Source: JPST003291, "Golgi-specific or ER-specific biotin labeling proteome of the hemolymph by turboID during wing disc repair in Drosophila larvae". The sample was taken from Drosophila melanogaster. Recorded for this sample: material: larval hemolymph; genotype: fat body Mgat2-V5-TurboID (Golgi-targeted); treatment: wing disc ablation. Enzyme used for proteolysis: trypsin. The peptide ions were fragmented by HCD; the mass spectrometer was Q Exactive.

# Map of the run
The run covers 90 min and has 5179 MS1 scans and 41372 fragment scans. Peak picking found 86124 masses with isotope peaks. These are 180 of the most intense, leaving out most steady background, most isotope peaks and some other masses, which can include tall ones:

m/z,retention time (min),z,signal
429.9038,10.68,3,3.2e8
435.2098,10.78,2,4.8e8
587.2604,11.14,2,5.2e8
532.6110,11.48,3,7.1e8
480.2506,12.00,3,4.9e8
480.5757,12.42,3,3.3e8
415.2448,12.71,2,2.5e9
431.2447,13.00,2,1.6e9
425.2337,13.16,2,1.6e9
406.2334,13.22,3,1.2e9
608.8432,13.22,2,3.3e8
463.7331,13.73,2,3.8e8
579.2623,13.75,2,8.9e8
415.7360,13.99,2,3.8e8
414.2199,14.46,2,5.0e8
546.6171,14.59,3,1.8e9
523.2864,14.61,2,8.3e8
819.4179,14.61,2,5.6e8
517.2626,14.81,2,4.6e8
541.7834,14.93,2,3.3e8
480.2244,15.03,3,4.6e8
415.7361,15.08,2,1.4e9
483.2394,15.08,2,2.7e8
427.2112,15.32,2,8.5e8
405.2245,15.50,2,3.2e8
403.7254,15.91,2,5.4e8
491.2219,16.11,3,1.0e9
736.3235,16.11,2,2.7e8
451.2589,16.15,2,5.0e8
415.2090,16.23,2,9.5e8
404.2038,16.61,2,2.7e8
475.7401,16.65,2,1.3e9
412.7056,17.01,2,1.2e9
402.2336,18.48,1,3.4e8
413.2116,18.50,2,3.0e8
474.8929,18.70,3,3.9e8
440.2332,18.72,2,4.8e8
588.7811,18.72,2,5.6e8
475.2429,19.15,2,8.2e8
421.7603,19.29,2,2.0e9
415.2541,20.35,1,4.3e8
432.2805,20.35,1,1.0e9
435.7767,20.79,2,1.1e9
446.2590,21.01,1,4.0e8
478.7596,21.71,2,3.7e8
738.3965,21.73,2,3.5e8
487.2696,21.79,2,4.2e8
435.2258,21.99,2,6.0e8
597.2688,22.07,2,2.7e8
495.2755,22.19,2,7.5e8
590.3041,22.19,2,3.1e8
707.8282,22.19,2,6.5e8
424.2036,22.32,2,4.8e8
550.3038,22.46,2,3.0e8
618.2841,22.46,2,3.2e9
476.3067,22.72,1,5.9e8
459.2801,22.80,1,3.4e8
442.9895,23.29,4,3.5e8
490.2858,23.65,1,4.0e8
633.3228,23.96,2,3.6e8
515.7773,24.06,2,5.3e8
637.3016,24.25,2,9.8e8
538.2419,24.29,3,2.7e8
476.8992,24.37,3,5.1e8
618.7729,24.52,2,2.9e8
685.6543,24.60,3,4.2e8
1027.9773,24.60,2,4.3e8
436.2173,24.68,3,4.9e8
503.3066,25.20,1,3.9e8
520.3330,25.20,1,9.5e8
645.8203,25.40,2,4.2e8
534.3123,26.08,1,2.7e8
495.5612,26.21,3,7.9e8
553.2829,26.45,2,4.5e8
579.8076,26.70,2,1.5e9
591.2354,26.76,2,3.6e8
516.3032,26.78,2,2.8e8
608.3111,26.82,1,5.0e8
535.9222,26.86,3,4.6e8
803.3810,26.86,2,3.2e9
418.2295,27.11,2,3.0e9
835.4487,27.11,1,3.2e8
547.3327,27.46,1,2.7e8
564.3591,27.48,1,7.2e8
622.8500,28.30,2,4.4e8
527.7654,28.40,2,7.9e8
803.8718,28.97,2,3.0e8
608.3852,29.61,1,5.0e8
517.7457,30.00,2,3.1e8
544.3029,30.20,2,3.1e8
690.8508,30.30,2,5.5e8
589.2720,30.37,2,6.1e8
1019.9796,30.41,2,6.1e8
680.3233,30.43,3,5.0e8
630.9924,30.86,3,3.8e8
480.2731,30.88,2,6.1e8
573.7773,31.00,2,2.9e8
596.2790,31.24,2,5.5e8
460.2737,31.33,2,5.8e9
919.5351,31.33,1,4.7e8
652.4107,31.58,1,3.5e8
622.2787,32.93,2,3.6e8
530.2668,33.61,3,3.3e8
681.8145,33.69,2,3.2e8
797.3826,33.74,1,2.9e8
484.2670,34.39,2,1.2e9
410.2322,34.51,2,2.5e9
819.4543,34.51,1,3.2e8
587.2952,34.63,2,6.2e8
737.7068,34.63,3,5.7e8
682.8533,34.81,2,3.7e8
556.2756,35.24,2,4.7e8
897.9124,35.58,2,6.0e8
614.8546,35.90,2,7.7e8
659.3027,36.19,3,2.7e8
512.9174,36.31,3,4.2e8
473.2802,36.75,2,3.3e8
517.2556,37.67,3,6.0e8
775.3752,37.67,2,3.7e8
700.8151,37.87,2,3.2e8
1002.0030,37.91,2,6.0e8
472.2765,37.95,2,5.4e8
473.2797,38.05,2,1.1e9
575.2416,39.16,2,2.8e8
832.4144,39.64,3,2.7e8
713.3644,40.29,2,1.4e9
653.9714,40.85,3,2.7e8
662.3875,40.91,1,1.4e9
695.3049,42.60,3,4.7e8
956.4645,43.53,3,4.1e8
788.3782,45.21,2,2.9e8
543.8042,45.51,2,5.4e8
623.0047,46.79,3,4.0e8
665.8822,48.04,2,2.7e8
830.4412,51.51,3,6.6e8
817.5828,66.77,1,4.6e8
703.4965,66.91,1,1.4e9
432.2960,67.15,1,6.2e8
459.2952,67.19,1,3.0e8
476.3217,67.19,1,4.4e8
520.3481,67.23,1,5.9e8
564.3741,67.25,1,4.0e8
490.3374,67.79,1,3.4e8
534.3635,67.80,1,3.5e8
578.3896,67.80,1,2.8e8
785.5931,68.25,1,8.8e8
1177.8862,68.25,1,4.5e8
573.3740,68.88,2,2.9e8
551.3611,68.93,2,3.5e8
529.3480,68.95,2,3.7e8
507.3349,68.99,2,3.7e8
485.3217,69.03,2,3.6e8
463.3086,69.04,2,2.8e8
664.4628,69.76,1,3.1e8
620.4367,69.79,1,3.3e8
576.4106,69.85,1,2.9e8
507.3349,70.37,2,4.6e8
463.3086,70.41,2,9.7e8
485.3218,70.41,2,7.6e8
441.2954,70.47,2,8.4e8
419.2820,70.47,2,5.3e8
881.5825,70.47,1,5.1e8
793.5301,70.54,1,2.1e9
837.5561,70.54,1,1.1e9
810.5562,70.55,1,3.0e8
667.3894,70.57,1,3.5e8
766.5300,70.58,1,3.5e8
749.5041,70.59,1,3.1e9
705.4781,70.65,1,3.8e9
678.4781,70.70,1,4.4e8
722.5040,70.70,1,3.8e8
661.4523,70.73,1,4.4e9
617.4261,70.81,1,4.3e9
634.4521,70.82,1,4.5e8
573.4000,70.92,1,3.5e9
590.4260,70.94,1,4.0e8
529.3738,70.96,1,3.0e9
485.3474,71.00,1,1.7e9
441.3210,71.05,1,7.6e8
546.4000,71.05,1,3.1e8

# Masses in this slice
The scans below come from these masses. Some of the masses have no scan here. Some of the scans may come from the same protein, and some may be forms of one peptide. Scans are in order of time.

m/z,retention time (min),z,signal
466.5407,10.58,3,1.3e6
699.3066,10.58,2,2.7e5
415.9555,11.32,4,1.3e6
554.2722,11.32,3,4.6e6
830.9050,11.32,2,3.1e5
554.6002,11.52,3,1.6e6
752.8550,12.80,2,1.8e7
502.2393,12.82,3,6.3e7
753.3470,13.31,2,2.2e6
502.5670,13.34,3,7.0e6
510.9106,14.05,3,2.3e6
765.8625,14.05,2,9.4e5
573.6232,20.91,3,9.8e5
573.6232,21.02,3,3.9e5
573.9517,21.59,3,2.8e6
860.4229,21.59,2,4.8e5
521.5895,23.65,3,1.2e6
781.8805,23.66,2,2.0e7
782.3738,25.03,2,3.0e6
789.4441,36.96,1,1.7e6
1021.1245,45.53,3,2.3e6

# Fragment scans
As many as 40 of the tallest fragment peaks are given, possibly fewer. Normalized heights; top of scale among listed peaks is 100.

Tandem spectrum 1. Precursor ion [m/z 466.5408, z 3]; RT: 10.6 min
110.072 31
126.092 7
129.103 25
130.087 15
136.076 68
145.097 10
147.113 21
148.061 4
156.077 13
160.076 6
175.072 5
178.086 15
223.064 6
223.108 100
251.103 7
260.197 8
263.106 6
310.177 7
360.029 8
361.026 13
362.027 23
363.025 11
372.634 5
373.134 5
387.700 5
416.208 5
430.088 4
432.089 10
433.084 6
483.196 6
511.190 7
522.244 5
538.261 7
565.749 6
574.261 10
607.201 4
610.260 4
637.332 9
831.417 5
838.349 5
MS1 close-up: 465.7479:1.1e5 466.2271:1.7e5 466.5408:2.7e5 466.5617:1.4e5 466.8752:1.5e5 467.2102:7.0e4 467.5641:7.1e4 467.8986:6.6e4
Sequences that fit:
  SYDSNGHVNNYK, high, 99%
Ions assigned: 110.07 -> imm(H) | 129.10 -> y1-H2O | 130.09 -> y1-NH3 | 136.08 -> imm(Y) | 147.11 -> y1 | 223.11 -> a2 | 251.10 -> b2 | 310.18 -> y2 | 372.63 -> b7-NH3++ | 387.70 -> y6++ | 416.21 -> y7++ | 538.26 -> y4 | 565.75 -> y10-NH3++ | 574.26 -> y10++ | 607.20 -> b6-NH3 | 637.33 -> y5 | 831.42 -> y7

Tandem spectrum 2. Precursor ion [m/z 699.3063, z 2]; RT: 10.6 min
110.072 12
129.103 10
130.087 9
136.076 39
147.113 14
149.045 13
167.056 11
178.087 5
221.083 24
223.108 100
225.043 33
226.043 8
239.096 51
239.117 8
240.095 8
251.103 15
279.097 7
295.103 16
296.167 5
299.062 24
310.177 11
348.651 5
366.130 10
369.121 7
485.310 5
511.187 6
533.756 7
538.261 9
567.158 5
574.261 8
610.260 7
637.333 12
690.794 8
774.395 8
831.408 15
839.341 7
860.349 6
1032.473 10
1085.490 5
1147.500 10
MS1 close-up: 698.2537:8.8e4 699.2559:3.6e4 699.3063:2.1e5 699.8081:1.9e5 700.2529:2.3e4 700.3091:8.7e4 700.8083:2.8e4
The same neutral mass as scan 1, at another charge and at about the same time. Recurring here: scan 1's b2, y1, y2, y4, y5, y7 and y10++.
Sequences that fit:
  SYDSNGHVNNYK, high, 99%
Ions assigned: 110.07 -> imm(H) | 129.10 -> y1-H2O | 130.09 -> y1-NH3 | 136.08 -> imm(Y) | 147.11 -> y1 | 223.11 -> a2 | 251.10 -> b2 | 279.10 -> internal-YD | 310.18 -> y2 | 366.13 -> b3 | 538.26 -> y4 | 574.26 -> y10++ | 637.33 -> y5 | 690.79 -> precursor-NH3++ | 774.40 -> y6 | 831.41 -> y7 | 860.35 -> b8 | 1032.47 -> y9 | 1147.50 -> y10

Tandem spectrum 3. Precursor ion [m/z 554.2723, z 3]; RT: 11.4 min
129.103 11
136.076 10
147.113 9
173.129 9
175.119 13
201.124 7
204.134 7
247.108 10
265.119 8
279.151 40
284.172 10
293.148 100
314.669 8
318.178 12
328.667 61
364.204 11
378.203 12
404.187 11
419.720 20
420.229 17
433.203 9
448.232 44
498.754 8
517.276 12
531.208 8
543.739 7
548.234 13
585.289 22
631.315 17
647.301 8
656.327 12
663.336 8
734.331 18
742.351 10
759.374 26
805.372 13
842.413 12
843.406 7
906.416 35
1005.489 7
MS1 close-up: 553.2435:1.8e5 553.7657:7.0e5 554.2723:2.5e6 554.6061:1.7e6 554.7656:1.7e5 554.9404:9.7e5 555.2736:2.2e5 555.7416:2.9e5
Sequences that fit:
  RAGYHAVTASVDDNGK, high, 99%
Ions assigned: 129.10 -> y1-H2O | 136.08 -> imm(Y) | 147.11 -> y1 | 204.13 -> y2 | 293.15 -> b5++ | 318.18 -> y3 | 328.67 -> b6++ | 378.20 -> b7++ | 419.72 -> b8-H2O++ | 433.20 -> y4 | 448.23 -> b4 | 498.75 -> b10-H2O++ | 531.21 -> y5-NH3 | 548.23 -> y5 | 585.29 -> b5 | 647.30 -> y6 | 656.33 -> b6 | 734.33 -> y7 | 805.37 -> y8 | 906.42 -> y9 | 1005.49 -> y10
Probably co-isolated: VTM[Oxidation]QNLNDR, 2+, precursor 553.77. Ions: 175.12 -> y1 | 201.12 -> b2 | 404.19 -> y3 | 517.28 -> y4 | 631.32 -> y5 | 759.37 -> y6

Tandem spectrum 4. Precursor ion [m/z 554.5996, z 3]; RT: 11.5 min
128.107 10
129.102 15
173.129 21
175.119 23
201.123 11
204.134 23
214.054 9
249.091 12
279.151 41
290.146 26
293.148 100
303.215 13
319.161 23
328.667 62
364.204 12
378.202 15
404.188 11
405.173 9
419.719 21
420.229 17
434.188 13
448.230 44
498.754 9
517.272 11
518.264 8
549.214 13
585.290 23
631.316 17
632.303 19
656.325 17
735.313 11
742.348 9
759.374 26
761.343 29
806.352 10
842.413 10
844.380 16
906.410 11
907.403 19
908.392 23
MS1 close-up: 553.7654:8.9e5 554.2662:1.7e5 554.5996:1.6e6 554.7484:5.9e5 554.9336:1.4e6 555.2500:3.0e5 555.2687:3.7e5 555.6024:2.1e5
Against scan 3, the neutral mass is about 0.98 Da heavier. Shared peaks include scan 3's b4, b5, b5++, b6, b6++, b7++ and y2. Shifted by that mass: that scan's y3 to 319.16, y4 to 434.19, y5 to 549.21, y7 to 735.31, y8 to 806.35.
Sequences that fit:
  RAGYHAVTASVDDN[Deamidated]GK, high, 99%
Ions assigned: 129.10 -> y1-H2O | 173.13 -> internal-VT-CO | 201.12 -> internal-VT | 204.13 -> y2 | 293.15 -> b5++ | 319.16 -> y3 | 328.67 -> b6++ | 378.20 -> b7++ | 419.72 -> b8-H2O++ | 434.19 -> y4 | 448.23 -> b4 | 498.75 -> b10-H2O++ | 549.21 -> y5 | 585.29 -> b5 | 656.33 -> b6 | 735.31 -> y7 | 806.35 -> y8 | 907.40 -> y9

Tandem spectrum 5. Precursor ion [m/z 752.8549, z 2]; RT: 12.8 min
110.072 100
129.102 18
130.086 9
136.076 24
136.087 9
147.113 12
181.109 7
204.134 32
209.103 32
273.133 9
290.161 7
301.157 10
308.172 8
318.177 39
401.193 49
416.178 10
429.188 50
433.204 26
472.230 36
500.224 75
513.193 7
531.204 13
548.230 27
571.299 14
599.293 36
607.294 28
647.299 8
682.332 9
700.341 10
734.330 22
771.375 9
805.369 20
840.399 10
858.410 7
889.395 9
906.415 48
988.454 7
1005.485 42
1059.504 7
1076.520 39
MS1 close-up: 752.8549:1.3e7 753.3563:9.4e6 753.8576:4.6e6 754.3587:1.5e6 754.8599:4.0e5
Against scan 3, the neutral mass is about 156.10 Da lighter. The peaks in common include scan 3's y3, y4, y5, y6, y7, y8, y9 and y10. Moved by the same mass: that scan's b5 to 429.19 (b4 here), b6 to 500.22 (b5 here).
Sequences that fit:
  AGYHAVTASVDDNGK, high, 99%
Ions assigned: 110.07 -> imm(H) | 129.10 -> y1-H2O | 130.09 -> y1-NH3 | 136.08 -> imm(Y) | 147.11 -> y1 | 181.11 -> internal-HA-CO | 204.13 -> y2 | 209.10 -> internal-HA | 308.17 -> internal-HAV | 318.18 -> y3 | 401.19 -> a4 | 416.18 -> y4-NH3 | 429.19 -> b4 | 433.20 -> y4 | 472.23 -> a5 | 500.22 -> b5 | 531.20 -> y5-NH3 | 548.23 -> y5 | 571.30 -> a6 | 599.29 -> b6 | 607.29 -> y12++ | 647.30 -> y6 | 682.33 -> b7-H2O | 700.34 -> b7 | 734.33 -> y7 | 771.38 -> b8 | 805.37 -> y8 | 840.40 -> b9-H2O | 858.41 -> b9 | 889.40 -> y9-NH3 | 906.42 -> y9 | 988.45 -> y10-NH3 | 1005.49 -> y10 | 1059.50 -> y11-NH3 | 1076.52 -> y11

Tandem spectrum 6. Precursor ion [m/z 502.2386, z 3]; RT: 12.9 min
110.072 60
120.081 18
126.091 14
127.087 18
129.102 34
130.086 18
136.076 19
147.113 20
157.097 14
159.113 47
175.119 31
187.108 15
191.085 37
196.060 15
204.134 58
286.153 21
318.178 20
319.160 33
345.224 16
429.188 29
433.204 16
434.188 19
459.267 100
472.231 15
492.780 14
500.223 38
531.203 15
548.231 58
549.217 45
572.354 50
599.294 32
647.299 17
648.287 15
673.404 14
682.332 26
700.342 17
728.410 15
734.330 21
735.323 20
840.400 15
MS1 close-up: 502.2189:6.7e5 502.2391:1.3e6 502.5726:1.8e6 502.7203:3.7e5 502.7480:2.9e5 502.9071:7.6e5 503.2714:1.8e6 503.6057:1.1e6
The same neutral mass as scan 5, in a different charge state and at about the same time. Shared peaks include scan 5's b7, y1, y2, y3, y4, y5, y6 and y7.
Sequences that fit:
  AGYHAVTASVDDNGK, high, 99%
Ions assigned: 110.07 -> imm(H) | 129.10 -> y1-H2O | 130.09 -> y1-NH3 | 136.08 -> imm(Y) | 147.11 -> y1 | 187.11 -> y2-NH3 | 204.13 -> y2 | 318.18 -> y3 | 429.19 -> b4 | 433.20 -> y4 | 472.23 -> a5 | 500.22 -> b5 | 531.20 -> y5-NH3 | 548.23 -> y5 | 599.29 -> b6 | 647.30 -> y6 | 682.33 -> b7-H2O | 700.34 -> b7 | 734.33 -> y7 | 840.40 -> b9-H2O

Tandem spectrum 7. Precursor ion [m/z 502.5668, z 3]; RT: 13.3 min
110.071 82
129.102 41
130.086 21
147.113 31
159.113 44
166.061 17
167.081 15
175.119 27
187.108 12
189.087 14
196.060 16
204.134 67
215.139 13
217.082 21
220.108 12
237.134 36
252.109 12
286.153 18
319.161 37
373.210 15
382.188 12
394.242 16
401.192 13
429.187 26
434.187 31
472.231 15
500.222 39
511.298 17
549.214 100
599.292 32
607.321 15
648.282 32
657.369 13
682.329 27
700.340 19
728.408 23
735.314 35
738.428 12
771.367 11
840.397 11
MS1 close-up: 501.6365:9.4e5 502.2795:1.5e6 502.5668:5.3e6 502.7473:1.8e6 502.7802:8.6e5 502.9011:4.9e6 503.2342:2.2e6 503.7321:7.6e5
Against scan 5, the neutral mass is about 0.98 Da heavier. The peaks in common include scan 5's b4, b5, b6, b7, y1 and y2. Shifted by that mass: scan 5's y3 to 319.16, y4 to 434.19, y5 to 549.21, y6 to 648.28, y7 to 735.31.
Sequences that fit:
  AGYHAVTASVDDN[Deamidated]GK, high, 99%
Ions assigned: 110.07 -> imm(H) | 129.10 -> y1-H2O | 130.09 -> y1-NH3 | 147.11 -> y1 | 187.11 -> y2-NH3 | 204.13 -> y2 | 319.16 -> y3 | 401.19 -> a4 | 429.19 -> b4 | 434.19 -> y4 | 472.23 -> a5 | 500.22 -> b5 | 549.21 -> y5 | 599.29 -> b6 | 648.28 -> y6 | 682.33 -> b7-H2O | 700.34 -> b7 | 735.31 -> y7 | 840.40 -> b9-H2O

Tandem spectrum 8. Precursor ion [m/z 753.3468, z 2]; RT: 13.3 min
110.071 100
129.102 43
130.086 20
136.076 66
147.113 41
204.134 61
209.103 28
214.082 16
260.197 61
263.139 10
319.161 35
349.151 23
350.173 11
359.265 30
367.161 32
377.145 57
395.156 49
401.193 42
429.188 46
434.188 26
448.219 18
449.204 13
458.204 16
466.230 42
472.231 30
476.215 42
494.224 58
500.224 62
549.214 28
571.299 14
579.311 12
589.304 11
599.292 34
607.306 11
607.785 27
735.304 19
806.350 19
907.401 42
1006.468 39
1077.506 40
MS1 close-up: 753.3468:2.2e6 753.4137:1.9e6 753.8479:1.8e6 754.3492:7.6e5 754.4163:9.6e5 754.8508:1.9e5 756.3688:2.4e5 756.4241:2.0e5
Same neutral mass as scan 7, at another charge and at about the same time. The peaks in common include that scan's b4, b5, b6, y1, y2, y3, y4 and y5.
Sequences that fit:
  AGYHAVTASVDDN[Deamidated]GK, high, 99%
Ions assigned: 110.07 -> imm(H) | 129.10 -> y1-H2O | 130.09 -> y1-NH3 | 136.08 -> imm(Y) | 147.11 -> y1 | 204.13 -> y2 | 209.10 -> internal-HA | 319.16 -> y3 | 401.19 -> a4 | 429.19 -> b4 | 434.19 -> y4 | 472.23 -> a5 | 500.22 -> b5 | 549.21 -> y5 | 571.30 -> a6 | 599.29 -> b6 | 607.79 -> y12++ | 806.35 -> y8 | 907.40 -> y9 | 1006.47 -> y10 | 1077.51 -> y11

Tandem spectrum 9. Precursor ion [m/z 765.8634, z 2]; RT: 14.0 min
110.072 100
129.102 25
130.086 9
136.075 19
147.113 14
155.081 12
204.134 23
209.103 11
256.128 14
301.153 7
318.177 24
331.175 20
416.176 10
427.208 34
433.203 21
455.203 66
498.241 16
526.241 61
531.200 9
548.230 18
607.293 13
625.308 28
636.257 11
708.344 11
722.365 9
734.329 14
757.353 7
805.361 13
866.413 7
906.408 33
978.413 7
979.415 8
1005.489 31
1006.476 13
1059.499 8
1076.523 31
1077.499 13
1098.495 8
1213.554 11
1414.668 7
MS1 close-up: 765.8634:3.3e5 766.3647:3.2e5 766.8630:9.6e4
Relative to scan 5, the neutral mass is about 26.02 Da heavier. Recurring here: that scan's y4, y5, y7, y8, y9, y10, y11 and y12++. Moved by the same mass: scan 5's b4 to 455.20, b5 to 526.24, b6 to 625.31.
Sequences that fit:
  [Delta:H(2)C(2)]-AGYHAVTASVDDNGK, fairly high, 90%
Ions assigned: 110.07 -> imm(H) | 129.10 -> y1-H2O | 130.09 -> y1-NH3 | 136.08 -> imm(Y) | 147.11 -> y1 | 155.08 -> b2 | 204.13 -> y2 | 209.10 -> internal-HA | 301.15 -> y3-NH3 | 318.18 -> y3 | 416.18 -> y4-NH3 | 427.21 -> a4 | 433.20 -> y4 | 455.20 -> b4 | 498.24 -> a5 | 526.24 -> b5 | 531.20 -> y5-NH3 | 548.23 -> y5 | 607.29 -> y12++ | 625.31 -> b6 | 708.34 -> b7-H2O | 734.33 -> y7 | 757.35 -> precursor-NH3++ | 805.36 -> y8 | 866.41 -> b9-H2O | 906.41 -> y9 | 1005.49 -> y10 | 1059.50 -> y11-NH3 | 1076.52 -> y11 | 1213.55 -> b12

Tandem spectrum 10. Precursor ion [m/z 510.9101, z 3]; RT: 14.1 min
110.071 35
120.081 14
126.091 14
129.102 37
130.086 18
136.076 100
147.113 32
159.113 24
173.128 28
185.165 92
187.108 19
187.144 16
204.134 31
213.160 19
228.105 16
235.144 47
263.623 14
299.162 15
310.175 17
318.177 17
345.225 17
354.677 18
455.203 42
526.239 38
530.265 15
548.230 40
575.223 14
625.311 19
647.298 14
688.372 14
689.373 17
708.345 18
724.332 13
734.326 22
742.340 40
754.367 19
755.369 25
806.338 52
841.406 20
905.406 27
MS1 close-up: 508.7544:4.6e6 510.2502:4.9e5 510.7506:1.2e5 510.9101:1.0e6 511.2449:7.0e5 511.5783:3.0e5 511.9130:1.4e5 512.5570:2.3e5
The same neutral mass as scan 9, at another charge and at about the same time. The peaks in common include scan 9's b4, b5, b6, y1, y2, y3, y5 and y7.
Sequences that fit:
  [Delta:H(2)C(2)]-AGYHAVTASVDDNGK, fairly high, 85%
  none of these, very low, 15%
Ions assigned: 110.07 -> imm(H) | 129.10 -> y1-H2O | 130.09 -> y1-NH3 | 136.08 -> imm(Y) | 147.11 -> y1 | 187.11 -> y2-NH3 | 204.13 -> y2 | 228.11 -> b4++ | 263.62 -> b5++ | 318.18 -> y3 | 354.68 -> b7-H2O++ | 455.20 -> b4 | 526.24 -> b5 | 548.23 -> y5 | 625.31 -> b6 | 647.30 -> y6 | 708.35 -> b7-H2O | 734.33 -> y7

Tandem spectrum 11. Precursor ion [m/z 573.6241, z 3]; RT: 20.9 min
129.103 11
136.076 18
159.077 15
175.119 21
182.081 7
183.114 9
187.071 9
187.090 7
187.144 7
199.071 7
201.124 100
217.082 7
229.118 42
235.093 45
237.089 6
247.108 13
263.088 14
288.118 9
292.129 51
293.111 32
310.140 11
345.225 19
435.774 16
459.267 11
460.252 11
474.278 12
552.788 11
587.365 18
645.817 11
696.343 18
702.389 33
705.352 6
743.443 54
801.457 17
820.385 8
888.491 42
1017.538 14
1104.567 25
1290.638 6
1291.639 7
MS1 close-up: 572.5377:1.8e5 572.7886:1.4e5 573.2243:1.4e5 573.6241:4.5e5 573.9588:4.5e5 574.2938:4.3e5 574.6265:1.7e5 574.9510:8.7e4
Sequences that fit:
  DLVTGESESVDINGKR, high, 99%
Ions assigned: 159.08 -> internal-TG | 175.12 -> y1 | 187.07 -> internal-GE | 199.07 -> internal-ES-H2O | 201.12 -> a2 | 217.08 -> internal-ES | 229.12 -> b2 | 288.12 -> internal-TGE | 474.28 -> y4 | 552.79 -> y10++ | 587.37 -> y5 | 645.82 -> y12++ | 696.34 -> y13++ | 702.39 -> y6 | 801.46 -> y7 | 888.49 -> y8 | 1017.54 -> y9 | 1104.57 -> y10 | 1290.64 -> y12 | 1291.64 -> y12 isotope

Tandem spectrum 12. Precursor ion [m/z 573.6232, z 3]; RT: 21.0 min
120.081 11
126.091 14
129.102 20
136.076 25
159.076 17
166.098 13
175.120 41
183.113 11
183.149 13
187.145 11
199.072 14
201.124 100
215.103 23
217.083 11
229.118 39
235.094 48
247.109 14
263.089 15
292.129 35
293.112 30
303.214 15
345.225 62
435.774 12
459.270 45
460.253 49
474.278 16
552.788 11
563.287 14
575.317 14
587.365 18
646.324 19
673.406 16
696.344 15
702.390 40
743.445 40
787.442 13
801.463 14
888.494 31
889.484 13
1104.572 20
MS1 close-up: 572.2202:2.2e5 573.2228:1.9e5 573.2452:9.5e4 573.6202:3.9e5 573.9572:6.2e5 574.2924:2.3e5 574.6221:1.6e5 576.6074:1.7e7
Same precursor as scan 11 and at about the same time. The peaks in common include scan 11's y4, y5, y6, y7, y8, y10, y10++ and y13++.
Sequences that fit:
  DLVTGESESVDINGKR, high, 99%
Ions assigned: 175.12 -> y1 | 201.12 -> a2 | 229.12 -> b2 | 303.21 -> y2 | 474.28 -> y4 | 552.79 -> y10++ | 587.37 -> y5 | 696.34 -> y13++ | 702.39 -> y6 | 801.46 -> y7 | 888.49 -> y8 | 1104.57 -> y10

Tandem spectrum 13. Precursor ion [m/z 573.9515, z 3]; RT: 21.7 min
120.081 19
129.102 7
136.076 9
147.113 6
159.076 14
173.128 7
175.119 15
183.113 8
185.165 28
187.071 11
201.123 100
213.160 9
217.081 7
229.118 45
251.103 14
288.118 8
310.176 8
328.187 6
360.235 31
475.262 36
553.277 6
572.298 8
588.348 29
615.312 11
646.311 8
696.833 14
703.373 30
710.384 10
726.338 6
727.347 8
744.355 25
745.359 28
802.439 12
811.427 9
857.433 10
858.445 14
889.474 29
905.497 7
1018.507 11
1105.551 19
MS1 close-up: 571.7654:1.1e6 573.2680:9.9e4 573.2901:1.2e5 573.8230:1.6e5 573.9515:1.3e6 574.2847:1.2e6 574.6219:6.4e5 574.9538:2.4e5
Against scan 11, the neutral mass is about 0.98 Da heavier. Recurring here: that scan's b2 and y1. Shifted by that mass: that scan's y4 to 475.26, y5 to 588.35, y6 to 703.37, y7 to 802.44, y8 to 889.47.
Sequences that fit:
  DLVTGESESVDIN[Deamidated]GKR, high, 99%
Ions assigned: 159.08 -> internal-TG | 175.12 -> y1 | 185.17 -> internal-LV-CO | 187.07 -> internal-GE | 201.12 -> a2 | 213.16 -> internal-LV | 217.08 -> internal-ES | 229.12 -> b2 | 288.12 -> internal-TGE | 310.18 -> b3-H2O | 328.19 -> b3 | 360.24 -> y3 | 475.26 -> y4 | 553.28 -> y10++ | 588.35 -> y5 | 646.31 -> y12++ | 696.83 -> y13++ | 703.37 -> y6 | 802.44 -> y7 | 889.47 -> y8 | 1018.51 -> y9 | 1105.55 -> y10

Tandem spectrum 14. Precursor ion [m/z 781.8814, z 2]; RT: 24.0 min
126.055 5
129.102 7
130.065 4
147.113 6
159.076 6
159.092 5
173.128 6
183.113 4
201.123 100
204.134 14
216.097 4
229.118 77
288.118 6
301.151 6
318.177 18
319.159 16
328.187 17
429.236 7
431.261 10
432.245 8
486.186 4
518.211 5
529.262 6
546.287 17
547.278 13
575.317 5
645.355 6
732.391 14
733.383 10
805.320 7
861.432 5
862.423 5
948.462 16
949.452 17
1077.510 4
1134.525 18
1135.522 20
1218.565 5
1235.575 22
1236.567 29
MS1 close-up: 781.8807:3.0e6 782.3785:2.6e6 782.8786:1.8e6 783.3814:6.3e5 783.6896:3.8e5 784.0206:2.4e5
Against scan 12, the neutral mass is about 156.10 Da lighter. Recurring here: scan 12's b2. Shifted by that mass: scan 12's y2 to 147.11 (y1 here), y4 to 318.18 (y3 here), y5 to 431.26 (y4 here), y6 to 546.29 (y5 here), y7 to 645.36 (y6 here).
Sequences that fit:
  DLVTGESESVDINGK, high, 99%
Ions assigned: 129.10 -> y1-H2O | 147.11 -> y1 | 159.08 -> internal-TG | 201.12 -> a2 | 204.13 -> y2 | 229.12 -> b2 | 288.12 -> internal-TGE | 301.15 -> y3-NH3 | 318.18 -> y3 | 328.19 -> b3 | 429.24 -> b4 | 431.26 -> y4 | 529.26 -> y5-NH3 | 546.29 -> y5 | 645.36 -> y6 | 732.39 -> y7 | 861.43 -> y8 | 948.46 -> y9 | 1077.51 -> y10 | 1134.53 -> y11 | 1135.52 -> y11 isotope | 1235.58 -> y12

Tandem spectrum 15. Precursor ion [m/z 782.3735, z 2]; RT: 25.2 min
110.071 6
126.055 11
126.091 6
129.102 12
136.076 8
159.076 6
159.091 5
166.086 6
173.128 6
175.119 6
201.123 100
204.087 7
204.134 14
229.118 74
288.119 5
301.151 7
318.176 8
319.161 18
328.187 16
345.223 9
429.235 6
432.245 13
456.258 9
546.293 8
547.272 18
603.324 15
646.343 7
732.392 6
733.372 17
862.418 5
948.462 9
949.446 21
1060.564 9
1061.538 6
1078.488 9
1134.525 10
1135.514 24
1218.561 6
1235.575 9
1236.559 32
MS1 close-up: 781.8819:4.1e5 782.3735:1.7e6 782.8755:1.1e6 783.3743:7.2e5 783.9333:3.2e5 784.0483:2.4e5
Against scan 14, the neutral mass is about 0.98 Da heavier. Shared peaks include scan 14's b2, b3, b4 and y2. Moved by the same mass: scan 14's y3 to 319.16, y4 to 432.25, y5 to 547.27, y6 to 646.34, y7 to 733.37.
Sequences that fit:
  DLVTGESESVDIN[Deamidated]GK, fairly high, 95%
Ions assigned: 129.10 -> y1-H2O | 159.08 -> internal-TG | 201.12 -> a2 | 204.13 -> y2 | 229.12 -> b2 | 288.12 -> internal-TGE | 301.15 -> y3-H2O | 319.16 -> y3 | 328.19 -> b3 | 429.24 -> b4 | 432.25 -> y4 | 547.27 -> y5 | 646.34 -> y6 | 733.37 -> y7 | 862.42 -> y8 | 949.45 -> y9 | 1078.49 -> y10 | 1135.51 -> y11 | 1236.56 -> y12

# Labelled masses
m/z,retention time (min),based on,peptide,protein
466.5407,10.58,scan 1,SYDSNGHVNNYK,fon
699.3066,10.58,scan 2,SYDSNGHVNNYK,fon
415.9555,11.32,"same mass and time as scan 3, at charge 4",RAGYHAVTASVDDNGK,fon
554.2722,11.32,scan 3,RAGYHAVTASVDDNGK,fon
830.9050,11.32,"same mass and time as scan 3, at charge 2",RAGYHAVTASVDDNGK,fon
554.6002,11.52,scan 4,RAGYHAVTASVDDN[Deamidated]GK,fon
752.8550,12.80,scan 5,AGYHAVTASVDDNGK,fon
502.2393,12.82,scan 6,AGYHAVTASVDDNGK,fon
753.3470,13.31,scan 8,AGYHAVTASVDDN[Deamidated]GK,fon
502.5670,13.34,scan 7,AGYHAVTASVDDN[Deamidated]GK,fon
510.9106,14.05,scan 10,[Delta:H(2)C(2)]-AGYHAVTASVDDNGK,fon
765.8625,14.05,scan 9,[Delta:H(2)C(2)]-AGYHAVTASVDDNGK,fon
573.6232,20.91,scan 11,DLVTGESESVDINGKR,fon
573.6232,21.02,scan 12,DLVTGESESVDINGKR,fon
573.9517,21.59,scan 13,DLVTGESESVDIN[Deamidated]GKR,fon
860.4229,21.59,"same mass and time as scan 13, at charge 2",DLVTGESESVDIN[Deamidated]GKR,fon
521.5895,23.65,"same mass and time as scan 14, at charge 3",DLVTGESESVDINGK,fon
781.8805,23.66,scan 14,DLVTGESESVDINGK,fon
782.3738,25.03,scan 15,DLVTGESESVDIN[Deamidated]GK,fon
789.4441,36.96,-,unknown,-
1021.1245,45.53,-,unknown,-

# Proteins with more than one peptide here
- Scans 1, 2, 3, 4, 5, 6, 7, 8, 9, 10, 11, 12, 13, 14 and 15: 5 peptides of Fondue, isoform B (fon, Q9VIX7). These scans cover residues 527-569 of its 577 residues.